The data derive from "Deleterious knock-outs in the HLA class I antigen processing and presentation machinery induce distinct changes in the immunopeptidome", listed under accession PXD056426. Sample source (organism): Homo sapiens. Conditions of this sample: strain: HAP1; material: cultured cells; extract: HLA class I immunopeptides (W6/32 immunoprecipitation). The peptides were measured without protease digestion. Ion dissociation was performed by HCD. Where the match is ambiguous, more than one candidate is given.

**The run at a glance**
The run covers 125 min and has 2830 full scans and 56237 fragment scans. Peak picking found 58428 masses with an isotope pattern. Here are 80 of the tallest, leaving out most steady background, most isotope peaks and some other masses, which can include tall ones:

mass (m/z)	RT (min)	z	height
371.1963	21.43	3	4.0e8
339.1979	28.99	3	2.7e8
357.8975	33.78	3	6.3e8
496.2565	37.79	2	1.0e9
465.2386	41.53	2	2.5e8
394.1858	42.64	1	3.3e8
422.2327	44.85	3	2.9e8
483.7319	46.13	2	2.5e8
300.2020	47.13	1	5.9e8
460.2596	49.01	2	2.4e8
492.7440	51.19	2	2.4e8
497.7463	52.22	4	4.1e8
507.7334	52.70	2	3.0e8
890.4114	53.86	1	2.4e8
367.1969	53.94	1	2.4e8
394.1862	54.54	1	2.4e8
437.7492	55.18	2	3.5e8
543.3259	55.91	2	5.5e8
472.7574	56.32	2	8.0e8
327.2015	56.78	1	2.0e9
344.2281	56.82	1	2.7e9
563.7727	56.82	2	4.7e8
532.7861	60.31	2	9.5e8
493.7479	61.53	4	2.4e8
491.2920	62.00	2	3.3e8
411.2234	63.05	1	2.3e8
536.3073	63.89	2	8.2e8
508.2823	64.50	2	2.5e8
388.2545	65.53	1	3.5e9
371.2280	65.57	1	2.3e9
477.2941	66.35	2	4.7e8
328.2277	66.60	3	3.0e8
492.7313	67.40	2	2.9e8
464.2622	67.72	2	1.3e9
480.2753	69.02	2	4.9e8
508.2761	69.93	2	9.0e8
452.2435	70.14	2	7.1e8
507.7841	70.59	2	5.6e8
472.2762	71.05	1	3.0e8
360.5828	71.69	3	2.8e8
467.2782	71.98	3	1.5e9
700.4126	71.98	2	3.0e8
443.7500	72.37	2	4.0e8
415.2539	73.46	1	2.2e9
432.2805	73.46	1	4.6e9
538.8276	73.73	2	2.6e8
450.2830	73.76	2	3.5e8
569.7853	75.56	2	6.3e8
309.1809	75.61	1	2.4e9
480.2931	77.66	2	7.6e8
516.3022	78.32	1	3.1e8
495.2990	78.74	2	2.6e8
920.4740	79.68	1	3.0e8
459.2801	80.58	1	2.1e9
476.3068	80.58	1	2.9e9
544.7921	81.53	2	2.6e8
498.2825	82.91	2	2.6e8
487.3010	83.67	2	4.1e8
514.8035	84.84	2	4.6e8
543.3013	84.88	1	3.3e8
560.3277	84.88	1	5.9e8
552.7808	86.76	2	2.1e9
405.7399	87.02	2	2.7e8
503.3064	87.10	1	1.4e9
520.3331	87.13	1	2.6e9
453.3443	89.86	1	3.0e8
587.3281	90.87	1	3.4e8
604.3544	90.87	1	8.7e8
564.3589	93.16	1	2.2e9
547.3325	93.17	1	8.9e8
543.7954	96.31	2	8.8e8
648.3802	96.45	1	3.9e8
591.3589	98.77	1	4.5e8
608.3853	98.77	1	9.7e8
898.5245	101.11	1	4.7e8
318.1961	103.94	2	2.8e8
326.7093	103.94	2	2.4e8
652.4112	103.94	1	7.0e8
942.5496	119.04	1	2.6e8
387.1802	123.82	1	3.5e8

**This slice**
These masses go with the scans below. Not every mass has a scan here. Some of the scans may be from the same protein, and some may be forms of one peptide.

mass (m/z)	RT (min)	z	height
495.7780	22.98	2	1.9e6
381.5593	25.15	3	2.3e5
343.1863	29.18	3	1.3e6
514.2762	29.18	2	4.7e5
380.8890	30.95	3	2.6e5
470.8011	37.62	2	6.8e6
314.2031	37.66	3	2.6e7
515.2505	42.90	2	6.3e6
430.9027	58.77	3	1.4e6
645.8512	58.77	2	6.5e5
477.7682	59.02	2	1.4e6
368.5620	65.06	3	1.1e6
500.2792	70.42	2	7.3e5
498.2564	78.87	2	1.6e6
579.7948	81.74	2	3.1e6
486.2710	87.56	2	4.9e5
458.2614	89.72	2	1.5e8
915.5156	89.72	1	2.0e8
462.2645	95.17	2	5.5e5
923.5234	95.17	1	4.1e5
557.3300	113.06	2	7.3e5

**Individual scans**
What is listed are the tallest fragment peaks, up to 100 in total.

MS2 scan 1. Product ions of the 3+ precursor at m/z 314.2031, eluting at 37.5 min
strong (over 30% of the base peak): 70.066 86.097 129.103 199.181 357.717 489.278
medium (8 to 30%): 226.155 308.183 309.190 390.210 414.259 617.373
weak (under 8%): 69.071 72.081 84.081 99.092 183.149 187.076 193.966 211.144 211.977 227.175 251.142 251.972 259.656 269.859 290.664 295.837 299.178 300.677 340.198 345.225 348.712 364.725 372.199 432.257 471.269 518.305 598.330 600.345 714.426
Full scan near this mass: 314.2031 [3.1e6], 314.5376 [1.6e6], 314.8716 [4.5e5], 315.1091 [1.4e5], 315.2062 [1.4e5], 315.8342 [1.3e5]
Sequence: ILPKGSARV
Certainty: confident, 99%
Lower-ranked matches: none found
Protein: E1A-binding protein p400 (EP400, Q96L91)
What each peak is:
  345.225 y3 +ARV
  432.257 y4 +S
  489.278 y5 +G
  617.373 y6 +K
  309.190 y6 2+
  714.426 y7 +P
  357.717 y7 2+
  414.259 y8 2+ +L
  227.175 b2 +IL
  471.269 y5-H2O
  600.345 y6-NH3
  300.677 y6-NH3 2+
  348.712 y7-H2O 2+
  199.181 a2
  183.149 internal-LP-CO
  211.144 internal-LP
  226.155 internal-PK
  372.199 internal-GSAR
  70.066 imm(P)
  72.081 imm(V)
  84.081 imm(K-NH3)
  86.097 imm(L/I)

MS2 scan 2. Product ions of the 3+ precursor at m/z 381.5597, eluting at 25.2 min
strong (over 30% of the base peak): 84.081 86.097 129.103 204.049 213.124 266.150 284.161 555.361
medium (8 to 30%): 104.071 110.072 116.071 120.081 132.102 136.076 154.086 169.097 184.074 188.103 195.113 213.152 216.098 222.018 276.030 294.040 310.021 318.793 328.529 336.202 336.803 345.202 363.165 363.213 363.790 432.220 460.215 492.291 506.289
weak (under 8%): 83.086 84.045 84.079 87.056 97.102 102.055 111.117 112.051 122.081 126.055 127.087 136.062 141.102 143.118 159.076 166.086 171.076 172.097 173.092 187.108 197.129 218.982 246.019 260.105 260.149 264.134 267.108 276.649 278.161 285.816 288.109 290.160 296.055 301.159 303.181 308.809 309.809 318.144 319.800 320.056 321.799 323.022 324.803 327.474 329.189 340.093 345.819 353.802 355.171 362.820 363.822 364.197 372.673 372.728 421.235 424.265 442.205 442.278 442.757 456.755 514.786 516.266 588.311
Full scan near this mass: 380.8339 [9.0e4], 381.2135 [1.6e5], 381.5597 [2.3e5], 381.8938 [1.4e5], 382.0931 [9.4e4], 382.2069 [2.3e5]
Sequence: RESSKPRAVL
Certainty: probable, 90%
Lower-ranked matches: none found
Protein: Serine/threonine-protein phosphatase 2A 55 kDa regulatory subunit B gamma isoform (PPP2R2C, Q9Y2T4)
What each peak is:
  132.102 y1 +L
  555.361 y5
  460.215 b4
  588.311 b5 +K
  421.235 b7 2+ +PR
  456.755 b8 2+ +A
  506.289 b9 2+ +V
  355.171 b3-H2O
  442.205 b4-H2O
  432.220 a4
  84.045 imm(E-H2O)
  84.081 imm(K-NH3)
  86.097 imm(L/I)
  102.055 imm(E)

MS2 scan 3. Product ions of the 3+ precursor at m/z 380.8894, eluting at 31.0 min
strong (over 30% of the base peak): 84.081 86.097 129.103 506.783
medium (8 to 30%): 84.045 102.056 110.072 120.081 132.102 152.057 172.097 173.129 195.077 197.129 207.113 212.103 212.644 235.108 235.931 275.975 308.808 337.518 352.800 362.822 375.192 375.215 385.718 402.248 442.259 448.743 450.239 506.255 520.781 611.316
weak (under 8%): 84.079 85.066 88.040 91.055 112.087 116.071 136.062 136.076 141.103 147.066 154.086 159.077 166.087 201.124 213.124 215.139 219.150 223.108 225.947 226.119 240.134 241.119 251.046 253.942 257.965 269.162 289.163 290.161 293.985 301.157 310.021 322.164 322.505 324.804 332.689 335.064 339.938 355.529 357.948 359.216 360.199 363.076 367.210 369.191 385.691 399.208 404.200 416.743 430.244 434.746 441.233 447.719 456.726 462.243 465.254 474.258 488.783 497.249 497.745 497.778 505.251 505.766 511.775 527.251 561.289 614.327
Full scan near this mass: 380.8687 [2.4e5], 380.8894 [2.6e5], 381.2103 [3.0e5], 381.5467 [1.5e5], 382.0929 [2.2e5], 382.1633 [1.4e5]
Sequence: KELRPDNRL
Certainty: confident, 98%
Lower-ranked matches: none found
Protein: Actin-binding protein WASF3 (WASF3, Q9UPY6)
What each peak is:
  132.102 y1 +L
  402.248 y3 +NR
  614.327 y5 +PD
  385.718 y6 2+ +R
  442.259 y7 2+ +L
  506.783 y8 2+ +E
  497.778 y8-H2O 2+
  240.134 b2-H2O
  241.119 b2-NH3
  375.215 prec-NH3 3+
  369.191 internal-RPD
  84.045 imm(E-H2O)
  84.081 imm(K-NH3)
  86.097 imm(L/I)
  88.040 imm(D)
  102.056 imm(E)
  112.087 imm(R-NH3)

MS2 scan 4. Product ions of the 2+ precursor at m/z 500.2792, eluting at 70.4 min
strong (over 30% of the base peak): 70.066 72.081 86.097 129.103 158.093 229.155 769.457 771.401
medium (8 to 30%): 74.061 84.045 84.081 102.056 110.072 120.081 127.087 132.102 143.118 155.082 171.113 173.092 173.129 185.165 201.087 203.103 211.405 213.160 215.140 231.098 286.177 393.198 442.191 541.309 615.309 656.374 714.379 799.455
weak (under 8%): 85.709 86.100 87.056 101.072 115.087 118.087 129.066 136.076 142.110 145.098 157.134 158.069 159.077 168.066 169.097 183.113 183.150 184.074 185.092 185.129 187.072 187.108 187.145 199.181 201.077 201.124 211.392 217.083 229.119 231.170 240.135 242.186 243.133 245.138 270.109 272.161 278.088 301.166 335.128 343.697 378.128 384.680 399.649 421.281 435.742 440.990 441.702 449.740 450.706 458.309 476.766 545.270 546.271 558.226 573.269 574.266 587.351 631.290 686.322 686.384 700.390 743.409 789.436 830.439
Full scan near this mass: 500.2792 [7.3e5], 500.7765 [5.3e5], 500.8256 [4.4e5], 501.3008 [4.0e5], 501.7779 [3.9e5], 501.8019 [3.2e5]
Sequence: TEIRDVGPL
Certainty: confident, 99%
Lower-ranked matches: none found
Protein: Ephrin type-A receptor 4 (EPHA4, P54764)
What each peak is:
  132.102 y1 +L
  229.155 y2 +P
  286.177 y3 +G
  656.374 y6 +RDV
  769.457 y7 +I
  231.098 b2 +TE
  615.309 b5 +IRD
  714.379 b6 +V
  771.401 b7 +G
  74.061 a1
  203.103 a2
  686.384 a6
  743.409 a7
  127.087 internal-GP-CO
  155.082 internal-GP
  215.140 internal-EI-CO
  243.133 internal-EI
  70.066 imm(P)
  72.081 imm(V)
  84.045 imm(E-H2O)
  86.097 imm(L/I)
  102.056 imm(E)

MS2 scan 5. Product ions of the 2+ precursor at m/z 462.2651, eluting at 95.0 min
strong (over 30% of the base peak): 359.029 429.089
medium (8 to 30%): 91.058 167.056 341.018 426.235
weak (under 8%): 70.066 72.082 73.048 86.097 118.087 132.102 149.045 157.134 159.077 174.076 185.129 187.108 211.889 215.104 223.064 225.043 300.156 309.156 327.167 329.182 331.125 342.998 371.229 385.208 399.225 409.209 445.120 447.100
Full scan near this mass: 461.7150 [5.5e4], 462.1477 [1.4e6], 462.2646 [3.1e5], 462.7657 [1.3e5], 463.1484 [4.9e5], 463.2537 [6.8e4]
Sequence: AIDVVPPNV
Certainty: confident, 99%
Lower-ranked matches: none found
Protein: CASP8 and FADD-like apoptosis regulator (CFLAR, O15519)
What each peak is:
  118.087 y1 +V
  329.182 y3 +PN
  426.235 y4 +P
  185.129 b2 +AI
  300.156 b3 +D
  399.225 b4 +V
  215.104 y2-NH3
  409.209 y4-NH3
  157.134 a2
  371.229 a4
  70.066 imm(P)
  72.082 imm(V)
  86.097 imm(L/I)

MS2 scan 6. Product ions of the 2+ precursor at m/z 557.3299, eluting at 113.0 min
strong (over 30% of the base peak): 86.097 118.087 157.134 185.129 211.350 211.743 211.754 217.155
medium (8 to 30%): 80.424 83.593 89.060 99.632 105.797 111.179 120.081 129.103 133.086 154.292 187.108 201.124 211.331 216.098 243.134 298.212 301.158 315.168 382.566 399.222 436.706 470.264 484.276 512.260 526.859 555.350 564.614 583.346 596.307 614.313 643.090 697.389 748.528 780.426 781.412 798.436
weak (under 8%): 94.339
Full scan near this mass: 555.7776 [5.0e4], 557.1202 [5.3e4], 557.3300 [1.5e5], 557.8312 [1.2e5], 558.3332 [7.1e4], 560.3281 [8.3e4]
Sequence: ALLEGVNTVVV
Certainty: confident, 99%
Lower-ranked matches: none found
Protein: Developmental pluripotency-associated protein 4 (DPPA4, Q7L190)
What each peak is:
  118.087 y1 +V
  217.155 y2 +V
  185.129 b2 +AL
  298.212 b3 +L
  484.276 b5 +EG
  583.346 b6 +V
  697.389 b7 +N
  798.436 b8 +T
  780.426 b8-H2O
  781.412 b8-NH3
  157.134 a2
  555.350 a6
  201.124 internal-TV
  216.098 internal-NT
  243.134 internal-LE
  315.168 internal-VNT
  399.222 internal-LEGV
  86.097 imm(L/I)

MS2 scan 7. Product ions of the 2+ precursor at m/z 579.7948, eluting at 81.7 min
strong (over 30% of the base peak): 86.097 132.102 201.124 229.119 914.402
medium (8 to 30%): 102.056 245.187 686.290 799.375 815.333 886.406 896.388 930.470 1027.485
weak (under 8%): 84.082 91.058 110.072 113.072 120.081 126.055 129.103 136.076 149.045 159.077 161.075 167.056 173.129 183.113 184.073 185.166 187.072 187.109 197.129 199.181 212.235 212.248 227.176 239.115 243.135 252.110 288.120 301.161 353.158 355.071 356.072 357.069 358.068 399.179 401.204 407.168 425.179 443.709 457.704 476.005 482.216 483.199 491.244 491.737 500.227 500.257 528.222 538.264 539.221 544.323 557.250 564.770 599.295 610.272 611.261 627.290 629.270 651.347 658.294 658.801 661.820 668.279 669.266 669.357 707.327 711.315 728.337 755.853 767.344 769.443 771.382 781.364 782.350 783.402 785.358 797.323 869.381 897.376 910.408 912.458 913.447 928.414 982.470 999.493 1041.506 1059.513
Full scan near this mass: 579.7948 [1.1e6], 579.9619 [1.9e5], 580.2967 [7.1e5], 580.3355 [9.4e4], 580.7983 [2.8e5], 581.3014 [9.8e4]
Sequence: VEFNHTGELL
Certainty: confident, 99%
Lower-ranked matches: none found
Protein: Serine/threonine-protein phosphatase 2A 55 kDa regulatory subunit B gamma isoform (PPP2R2C, Q9Y2T4) (or a close relative)
What each peak is:
  132.102 y1 +L
  245.187 y2 +L
  669.357 y6
  783.402 y7 +N
  930.470 y8 +F
  1059.513 y9 +E
  229.119 b2 +VE
  627.290 b5 +FNH
  728.337 b6 +T
  785.358 b7 +G
  914.402 b8 +E
  457.704 b8 2+
  1027.485 b9 +L
  227.176 y2-H2O
  651.347 y6-H2O
  912.458 y8-H2O
  913.447 y8-NH3
  1041.506 y9-H2O
  711.315 b6-NH3
  767.344 b7-H2O
  896.388 b8-H2O
  897.376 b8-NH3
  201.124 a2
  599.295 a5
  886.406 a8
  999.493 a9
  159.077 internal-TG
  187.072 internal-GE
  239.115 internal-HT
  243.135 internal-EL
  252.110 internal-NH
  288.120 internal-TGE
  353.158 internal-NHT
  399.179 internal-FNH
  401.204 internal-TGEL
  425.179 internal-HTGE
  500.227 internal-FNHT
  528.222 internal-EFNH
  86.097 imm(L/I)
  102.056 imm(E)
  110.072 imm(H)
  120.081 imm(F)

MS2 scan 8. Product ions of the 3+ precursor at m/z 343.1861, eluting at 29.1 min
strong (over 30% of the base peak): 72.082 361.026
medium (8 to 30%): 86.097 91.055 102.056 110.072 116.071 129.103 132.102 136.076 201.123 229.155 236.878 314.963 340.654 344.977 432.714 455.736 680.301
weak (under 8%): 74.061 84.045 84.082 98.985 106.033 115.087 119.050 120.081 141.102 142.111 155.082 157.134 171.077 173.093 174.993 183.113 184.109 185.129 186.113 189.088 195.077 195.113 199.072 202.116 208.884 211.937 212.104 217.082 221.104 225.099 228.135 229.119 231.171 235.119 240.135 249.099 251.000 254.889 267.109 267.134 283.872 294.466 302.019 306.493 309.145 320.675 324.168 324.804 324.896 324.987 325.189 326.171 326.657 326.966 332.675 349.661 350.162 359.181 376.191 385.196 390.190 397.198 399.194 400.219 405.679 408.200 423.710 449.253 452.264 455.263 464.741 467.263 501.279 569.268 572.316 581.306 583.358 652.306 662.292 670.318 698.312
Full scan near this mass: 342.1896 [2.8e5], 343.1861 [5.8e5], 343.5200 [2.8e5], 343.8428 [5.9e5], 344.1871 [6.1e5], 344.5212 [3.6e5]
Sequence: VESEKSHVL
Certainty: confident, 99%
Lower-ranked matches: none found
Protein: Diphthine methyltransferase (DPH7, Q9BTV6)
What each peak is:
  132.102 y1 +L
  231.171 y2 +V
  455.263 y4 +SH
  228.135 y4 2+
  583.358 y5 +K
  400.219 y7 2+ +SE
  464.741 y8 2+ +E
  229.119 b2 +VE
  399.194 b7 2+
  455.736 y8-H2O 2+
  390.190 b7-H2O 2+
  201.123 a2
  324.168 internal-SHV
  452.264 internal-KSHV
  72.082 imm(V)
  84.045 imm(E-H2O)
  84.082 imm(K-NH3)
  86.097 imm(L/I)
  102.056 imm(E)
  110.072 imm(H)

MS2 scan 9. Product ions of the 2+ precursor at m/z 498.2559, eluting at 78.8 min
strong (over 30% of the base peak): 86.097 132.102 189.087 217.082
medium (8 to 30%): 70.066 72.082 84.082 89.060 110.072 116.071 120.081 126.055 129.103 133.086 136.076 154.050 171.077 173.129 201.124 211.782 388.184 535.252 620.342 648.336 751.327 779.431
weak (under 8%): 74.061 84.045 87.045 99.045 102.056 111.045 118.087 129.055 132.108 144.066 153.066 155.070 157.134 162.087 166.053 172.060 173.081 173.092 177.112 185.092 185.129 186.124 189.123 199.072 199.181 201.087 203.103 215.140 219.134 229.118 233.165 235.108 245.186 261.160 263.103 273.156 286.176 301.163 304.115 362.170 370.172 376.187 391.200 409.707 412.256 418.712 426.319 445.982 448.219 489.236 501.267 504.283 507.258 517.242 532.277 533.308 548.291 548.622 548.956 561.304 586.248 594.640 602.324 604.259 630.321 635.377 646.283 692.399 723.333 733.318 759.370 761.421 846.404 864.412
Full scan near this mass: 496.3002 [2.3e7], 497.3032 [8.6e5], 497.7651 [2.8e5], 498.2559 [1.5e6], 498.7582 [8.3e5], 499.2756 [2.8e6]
Sequence: SESGKDFLL
Certainty: confident, 99%
Lower-ranked matches: none found
Protein: Zinc finger protein 552 (ZNF552, Q9H707)
What each peak is:
  132.102 y1 +L
  245.186 y2 +L
  635.377 y5 +KDF
  692.399 y6 +G
  779.431 y7 +S
  217.082 b2 +SE
  304.115 b3 +S
  489.236 b5 +GK
  604.259 b6 +D
  751.327 b7 +F
  864.412 b8 +L
  761.421 y7-H2O
  199.072 b2-H2O
  586.248 b6-H2O
  733.318 b7-H2O
  846.404 b8-H2O
  189.087 a2
  723.333 a7
  186.124 internal-GK
  233.165 internal-FL-CO
  235.108 internal-DF-CO
  261.160 internal-FL
  263.103 internal-DF
  273.156 internal-SGK
  376.187 internal-DFL
  388.184 internal-SGKD
  391.200 internal-KDF
  448.219 internal-GKDF
  504.283 internal-KDFL
  84.045 imm(E-H2O)
  84.082 imm(K-NH3)
  86.097 imm(L/I)
  102.056 imm(E)
  120.081 imm(F)

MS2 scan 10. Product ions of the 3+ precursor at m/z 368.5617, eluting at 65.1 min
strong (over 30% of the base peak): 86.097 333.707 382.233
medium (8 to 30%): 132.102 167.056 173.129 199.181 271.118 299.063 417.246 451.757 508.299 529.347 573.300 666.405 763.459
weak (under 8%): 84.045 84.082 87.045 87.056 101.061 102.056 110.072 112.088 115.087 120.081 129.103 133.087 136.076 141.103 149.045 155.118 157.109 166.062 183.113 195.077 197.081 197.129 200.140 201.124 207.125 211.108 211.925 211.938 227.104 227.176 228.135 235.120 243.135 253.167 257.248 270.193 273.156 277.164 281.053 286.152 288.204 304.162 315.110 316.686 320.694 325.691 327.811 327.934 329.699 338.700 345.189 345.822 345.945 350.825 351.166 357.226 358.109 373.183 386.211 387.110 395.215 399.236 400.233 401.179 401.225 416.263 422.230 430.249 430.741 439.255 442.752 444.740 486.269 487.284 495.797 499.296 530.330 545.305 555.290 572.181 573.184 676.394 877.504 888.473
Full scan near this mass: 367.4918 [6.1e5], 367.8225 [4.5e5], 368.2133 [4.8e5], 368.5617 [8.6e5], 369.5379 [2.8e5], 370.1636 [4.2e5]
Sequence: LLNPHLRQL
Certainty: confident, 99%
Lower-ranked matches: none found
Protein: Zinc finger HIT domain-containing protein 3 (ZNHIT3, Q15649)
What each peak is:
  132.102 y1 +L
  416.263 y3 +RQ
  529.347 y4 +L
  666.405 y5 +H
  333.707 y5 2+
  763.459 y6 +P
  382.233 y6 2+
  877.504 y7 +N
  439.255 y7 2+
  495.797 y8 2+ +L
  227.176 b2 +LL
  243.135 y2-NH3
  399.236 y3-NH3
  430.741 y7-NH3 2+
  487.284 y8-NH3 2+
  199.181 a2
  200.140 internal-LN-CO
  207.125 internal-PH-CO
  228.135 internal-LN
  235.120 internal-PH
  270.193 internal-LR
  84.045 imm(Q-NH3)
  86.097 imm(L/I)
  87.056 imm(N)
  110.072 imm(H)
  112.088 imm(R-NH3)

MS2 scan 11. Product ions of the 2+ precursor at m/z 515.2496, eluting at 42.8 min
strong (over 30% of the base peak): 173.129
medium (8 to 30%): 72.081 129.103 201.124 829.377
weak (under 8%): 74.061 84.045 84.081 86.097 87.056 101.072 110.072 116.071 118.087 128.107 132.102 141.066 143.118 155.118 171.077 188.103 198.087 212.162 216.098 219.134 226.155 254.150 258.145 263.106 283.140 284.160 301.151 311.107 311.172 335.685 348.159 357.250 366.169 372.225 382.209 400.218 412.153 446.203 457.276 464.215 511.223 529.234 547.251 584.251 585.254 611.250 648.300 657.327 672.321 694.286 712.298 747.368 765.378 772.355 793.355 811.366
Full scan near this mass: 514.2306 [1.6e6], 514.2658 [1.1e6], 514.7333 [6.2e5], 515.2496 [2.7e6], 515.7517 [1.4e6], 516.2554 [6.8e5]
Sequence: TVGDKYM[Oxidation]TV
Certainty: confident, 99%
Lower-ranked matches: none found
Protein: Guanylate cyclase soluble subunit beta-1 (GUCY1B1, Q02153)
What each peak is:
  118.087 y1 +V
  219.134 y2 +T
  366.169 y3 +M[Oxidation]
  529.234 y4 +Y
  657.327 y5 +K
  772.355 y6 +D
  829.377 y7 +G
  201.124 b2 +TV
  258.145 b3 +G
  811.366 b7
  348.159 y3-H2O
  511.223 y4-H2O
  765.378 y7-CH4SO
  747.368 b7-CH4SO
  793.355 b7-H2O
  74.061 a1
  173.129 a2
  301.151 internal-GDK
  311.107 internal-YM[Oxidation]
  400.218 internal-VGDK
  412.153 internal-YM[Oxidation]T
  464.215 internal-GDKY
  72.081 imm(V)
  84.081 imm(K-NH3)

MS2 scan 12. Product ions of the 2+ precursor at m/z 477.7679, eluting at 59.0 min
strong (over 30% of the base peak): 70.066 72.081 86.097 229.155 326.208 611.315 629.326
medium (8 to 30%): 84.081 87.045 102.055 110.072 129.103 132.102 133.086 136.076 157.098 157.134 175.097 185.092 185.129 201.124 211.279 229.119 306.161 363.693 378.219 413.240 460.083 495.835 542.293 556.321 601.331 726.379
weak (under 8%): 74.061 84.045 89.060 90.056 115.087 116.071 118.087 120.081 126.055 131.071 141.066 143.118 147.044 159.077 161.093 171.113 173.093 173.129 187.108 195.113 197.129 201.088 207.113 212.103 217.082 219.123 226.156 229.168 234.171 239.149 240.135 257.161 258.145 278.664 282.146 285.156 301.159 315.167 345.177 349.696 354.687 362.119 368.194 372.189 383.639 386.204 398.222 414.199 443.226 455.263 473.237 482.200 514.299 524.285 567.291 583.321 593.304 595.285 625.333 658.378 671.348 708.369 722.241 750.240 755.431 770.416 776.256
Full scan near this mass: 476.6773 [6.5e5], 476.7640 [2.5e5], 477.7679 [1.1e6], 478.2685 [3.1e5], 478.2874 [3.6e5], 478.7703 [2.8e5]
Sequence: KEGAGVSPPL
Certainty: confident, 99%
Lower-ranked matches: none found
Protein: WD repeat-containing protein 54 (WDR54, Q9H977)
What each peak is:
  132.102 y1 +L
  229.155 y2 +P
  326.208 y3 +P
  413.240 y4 +S
  258.145 b2 +KE
  315.167 b3 +G
  386.204 b4 +A
  443.226 b5 +G
  542.293 b6 +V
  629.326 b7 +S
  726.379 b8 +P
  363.693 b8 2+
  240.135 b2-H2O
  368.194 b4-H2O
  524.285 b6-H2O
  611.315 b7-H2O
  306.161 b7-H2O 2+
  708.369 b8-H2O
  354.687 b8-H2O 2+
  514.299 a6
  601.331 a7
  129.103 internal-GV-CO
  157.098 internal-GV
  185.092 internal-SP
  187.108 internal-VS
  195.113 internal-PP
  282.146 internal-SPP
  285.156 internal-GAGV
  70.066 imm(P)
  72.081 imm(V)
  84.045 imm(E-H2O)
  84.081 imm(K-NH3)
  86.097 imm(L/I)
  102.055 imm(E)

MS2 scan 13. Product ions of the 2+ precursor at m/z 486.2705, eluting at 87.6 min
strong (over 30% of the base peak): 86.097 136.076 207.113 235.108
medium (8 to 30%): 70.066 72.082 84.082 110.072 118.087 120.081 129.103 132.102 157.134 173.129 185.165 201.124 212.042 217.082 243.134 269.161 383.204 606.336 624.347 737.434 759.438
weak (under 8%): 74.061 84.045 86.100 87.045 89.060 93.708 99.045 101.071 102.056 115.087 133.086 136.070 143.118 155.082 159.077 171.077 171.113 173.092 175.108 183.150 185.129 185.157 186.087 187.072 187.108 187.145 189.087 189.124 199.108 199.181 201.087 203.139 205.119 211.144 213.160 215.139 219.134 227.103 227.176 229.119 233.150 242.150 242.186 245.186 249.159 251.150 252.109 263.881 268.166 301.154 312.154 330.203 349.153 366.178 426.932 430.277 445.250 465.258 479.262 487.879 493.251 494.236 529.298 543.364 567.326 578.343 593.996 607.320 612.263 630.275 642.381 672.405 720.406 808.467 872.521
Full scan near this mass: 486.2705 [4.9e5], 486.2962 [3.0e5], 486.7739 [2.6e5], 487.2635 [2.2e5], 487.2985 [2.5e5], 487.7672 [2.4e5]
Sequence: YALGALNHL
Certainty: confident, 99%
Lower-ranked matches: none found
Protein: Pre-mRNA-splicing factor ATP-dependent RNA helicase DHX16 (DHX16, O60231)
What each peak is:
  132.102 y1 +L
  269.161 y2 +H
  383.204 y3 +N
  567.326 y5 +AL
  624.347 y6 +G
  737.434 y7 +L
  808.467 y8 +A
  235.108 b2 +YA
  251.150 y2-H2O
  366.178 y3-NH3
  479.262 y4-NH3
  607.320 y6-NH3
  720.406 y7-NH3
  207.113 a2
  143.118 internal-LG-CO
  157.134 internal-AL-CO
  171.113 internal-LG
  185.129 internal-AL
  242.150 internal-ALG
  252.109 internal-NH
  86.097 imm(L/I)
  110.072 imm(H)
  136.076 imm(Y)

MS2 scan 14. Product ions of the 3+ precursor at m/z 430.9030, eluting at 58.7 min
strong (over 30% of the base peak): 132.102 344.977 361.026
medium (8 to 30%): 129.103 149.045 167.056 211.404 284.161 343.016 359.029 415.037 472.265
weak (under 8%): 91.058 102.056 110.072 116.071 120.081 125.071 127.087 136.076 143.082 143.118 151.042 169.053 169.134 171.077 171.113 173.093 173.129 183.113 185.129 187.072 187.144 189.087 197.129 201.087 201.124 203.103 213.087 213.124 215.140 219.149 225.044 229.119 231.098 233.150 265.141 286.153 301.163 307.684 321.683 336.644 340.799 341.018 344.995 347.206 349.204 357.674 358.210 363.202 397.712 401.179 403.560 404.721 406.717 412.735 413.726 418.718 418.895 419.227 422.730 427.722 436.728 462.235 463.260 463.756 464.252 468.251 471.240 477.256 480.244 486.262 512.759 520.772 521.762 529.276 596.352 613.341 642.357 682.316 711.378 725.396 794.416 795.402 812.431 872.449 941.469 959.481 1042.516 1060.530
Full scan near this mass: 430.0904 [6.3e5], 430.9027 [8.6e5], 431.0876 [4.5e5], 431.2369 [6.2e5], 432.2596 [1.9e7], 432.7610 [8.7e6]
Sequence: REKDLTEVSTL
Certainty: confident, 99%
Lower-ranked matches: none found
Protein: DCC-interacting protein 13-beta (APPL2, Q8NEU8)
What each peak is:
  132.102 y1 +L
  233.150 y2 +T
  286.153 b2 +RE
  529.276 b4 +KD
  265.141 b4 2+
  642.357 b5 +L
  321.683 b5 2+
  872.449 b7 +TE
  436.728 b7 2+
  486.262 b8 2+ +V
  215.140 y2-H2O
  725.396 b6-H2O
  363.202 b6-H2O 2+
  427.722 b7-H2O 2+
  477.256 b8-H2O 2+
  520.772 b9-H2O 2+
  102.056 imm(E)

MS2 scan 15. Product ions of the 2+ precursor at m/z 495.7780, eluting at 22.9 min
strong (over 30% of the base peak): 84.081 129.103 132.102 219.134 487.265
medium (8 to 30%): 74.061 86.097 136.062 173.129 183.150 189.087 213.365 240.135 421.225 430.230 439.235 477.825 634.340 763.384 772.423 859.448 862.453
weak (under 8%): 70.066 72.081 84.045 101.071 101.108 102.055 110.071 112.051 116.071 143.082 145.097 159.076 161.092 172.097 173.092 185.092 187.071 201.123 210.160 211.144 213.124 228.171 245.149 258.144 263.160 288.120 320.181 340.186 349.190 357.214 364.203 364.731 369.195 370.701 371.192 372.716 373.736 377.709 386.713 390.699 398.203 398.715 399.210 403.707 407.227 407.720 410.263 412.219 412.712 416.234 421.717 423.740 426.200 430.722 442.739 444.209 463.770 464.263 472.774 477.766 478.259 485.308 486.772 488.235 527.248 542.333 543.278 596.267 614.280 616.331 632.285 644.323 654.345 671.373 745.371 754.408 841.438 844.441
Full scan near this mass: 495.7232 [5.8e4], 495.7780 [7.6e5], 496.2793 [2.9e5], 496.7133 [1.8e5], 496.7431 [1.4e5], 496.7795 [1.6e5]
Sequence: KVEKGETSL
Certainty: confident, 99%
Lower-ranked matches: none found
Protein: Developmental pluripotency-associated protein 4 (DPPA4, Q7L190)
What each peak is:
  132.102 y1 +L
  219.134 y2 +S
  320.181 y3 +T
  634.340 y6 +KGE
  763.384 y7 +E
  862.453 y8 +V
  228.171 b2 +KV
  357.214 b3 +E
  485.308 b4 +K
  542.333 b5 +G
  671.373 b6 +E
  772.423 b7 +T
  386.713 b7 2+
  859.448 b8 +S
  430.230 b8 2+
  201.123 y2-H2O
  488.235 y5-H2O
  616.331 y6-H2O
  745.371 y7-H2O
  844.441 y8-H2O
  210.160 b2-H2O
  211.144 b2-NH3
  340.186 b3-NH3
  654.345 b6-NH3
  754.408 b7-H2O
  377.709 b7-H2O 2+
  841.438 b8-H2O
  421.225 b8-H2O 2+
  421.717 b8-NH3 2+
  101.108 a1
  486.772 prec-H2O 2+
  487.265 prec-NH3 2+
  159.076 internal-GE-CO
  161.092 internal-TS-CO
  187.071 internal-GE
  189.087 internal-TS
  240.135 internal-EK-H2O
  258.144 internal-EK
  288.120 internal-GET
  444.209 internal-EKGE
  72.081 imm(V)
  74.061 imm(T)
  84.045 imm(E-H2O)
  84.081 imm(K-NH3)
  86.097 imm(L/I)
  102.055 imm(E)

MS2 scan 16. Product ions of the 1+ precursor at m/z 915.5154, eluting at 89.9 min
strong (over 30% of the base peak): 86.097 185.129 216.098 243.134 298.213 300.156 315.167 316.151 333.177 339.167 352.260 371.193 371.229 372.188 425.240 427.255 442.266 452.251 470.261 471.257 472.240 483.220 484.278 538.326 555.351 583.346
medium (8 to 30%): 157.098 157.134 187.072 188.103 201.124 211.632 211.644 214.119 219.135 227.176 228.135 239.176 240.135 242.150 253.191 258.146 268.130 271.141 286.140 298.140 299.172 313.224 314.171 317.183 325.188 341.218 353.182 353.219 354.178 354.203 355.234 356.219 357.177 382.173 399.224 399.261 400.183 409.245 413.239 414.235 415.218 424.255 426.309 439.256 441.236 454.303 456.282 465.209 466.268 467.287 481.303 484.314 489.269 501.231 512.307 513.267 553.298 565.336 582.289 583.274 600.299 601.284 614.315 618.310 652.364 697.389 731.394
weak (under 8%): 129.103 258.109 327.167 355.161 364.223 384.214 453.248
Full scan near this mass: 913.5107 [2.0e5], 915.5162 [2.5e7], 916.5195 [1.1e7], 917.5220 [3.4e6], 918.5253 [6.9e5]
Against scan 6, this peptide measures about 198.14 Da lighter. The peaks in common include that scan's b2, b3, b5, b6 and b7.
Sequence: ALLEGVNTV
Certainty: confident, 99%
Lower-ranked matches: none found
Protein: Developmental pluripotency-associated protein 4 (DPPA4, Q7L190)
What each peak is:
  219.135 y2 +TV
  333.177 y3 +N
  489.269 y5 +GV
  618.310 y6 +E
  731.394 y7 +L
  185.129 b2 +AL
  298.213 b3 +L
  427.255 b4 +E
  484.278 b5 +G
  583.346 b6 +V
  697.389 b7 +N
  201.124 y2-H2O
  315.167 y3-H2O
  414.235 y4-H2O
  415.218 y4-NH3
  471.257 y5-H2O
  472.240 y5-NH3
  600.299 y6-H2O
  601.284 y6-NH3
  409.245 b4-H2O
  466.268 b5-H2O
  565.336 b6-H2O
  157.134 a2
  399.261 a4
  456.282 a5
  555.351 a6
  268.130 internal-EGV-H2O
  271.141 internal-GVN
  286.140 internal-EGV
  300.156 internal-LEG
  356.219 internal-LLE
  372.188 internal-GVNT
  399.224 internal-LEGV
  400.183 internal-EGVN
  413.239 internal-LLEG
  86.097 imm(L/I)

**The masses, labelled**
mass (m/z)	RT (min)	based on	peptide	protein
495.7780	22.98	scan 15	KVEKGETSL	DPPA4
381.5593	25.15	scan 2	RESSKPRAVL	PPP2R2C
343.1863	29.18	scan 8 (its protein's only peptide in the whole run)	VESEKSHVL	DPH7 (rests on one peptide)
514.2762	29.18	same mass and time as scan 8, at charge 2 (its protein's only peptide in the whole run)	VESEKSHVL	DPH7 (rests on one peptide)
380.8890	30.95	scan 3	KELRPDNRL	WASF3
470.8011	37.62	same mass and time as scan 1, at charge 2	ILPKGSARV	EP400
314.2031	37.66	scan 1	ILPKGSARV	EP400
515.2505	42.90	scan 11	TVGDKYM[Oxidation]TV	GUCY1B1
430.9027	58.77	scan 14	REKDLTEVSTL	APPL2
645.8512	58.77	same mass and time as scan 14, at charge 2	REKDLTEVSTL	APPL2
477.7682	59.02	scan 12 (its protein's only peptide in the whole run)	KEGAGVSPPL	WDR54 (rests on one peptide)
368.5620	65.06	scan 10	LLNPHLRQL	ZNHIT3
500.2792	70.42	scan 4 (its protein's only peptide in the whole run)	TEIRDVGPL	EPHA4 (rests on one peptide)
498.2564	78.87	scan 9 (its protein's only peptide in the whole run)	SESGKDFLL	ZNF552 (rests on one peptide)
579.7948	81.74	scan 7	VEFNHTGELL	PPP2R2C (or a close relative)
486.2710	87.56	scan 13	YALGALNHL	DHX16
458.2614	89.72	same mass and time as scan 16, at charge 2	ALLEGVNTV	DPPA4
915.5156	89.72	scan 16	ALLEGVNTV	DPPA4
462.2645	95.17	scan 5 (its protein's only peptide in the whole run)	AIDVVPPNV	CFLAR (rests on one peptide)
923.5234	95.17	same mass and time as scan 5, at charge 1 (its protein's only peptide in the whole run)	AIDVVPPNV	CFLAR (rests on one peptide)
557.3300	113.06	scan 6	ALLEGVNTVVV	DPPA4

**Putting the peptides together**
- Scans 2 and 7: 2 peptides of Serine/threonine-protein phosphatase 2A 55 kDa regulatory subunit B gamma isoform (PPP2R2C, Q9Y2T4). These scans cover residues 30-39 and 379-388 of its 447 residues. 1 of the peptides could also come from a close relative.
- Scans 6, 15 and 16: 3 peptides of Developmental pluripotency-associated protein 4 (DPPA4, Q7L190). These scans cover residues 150-158 and 184-194 of its 304 residues.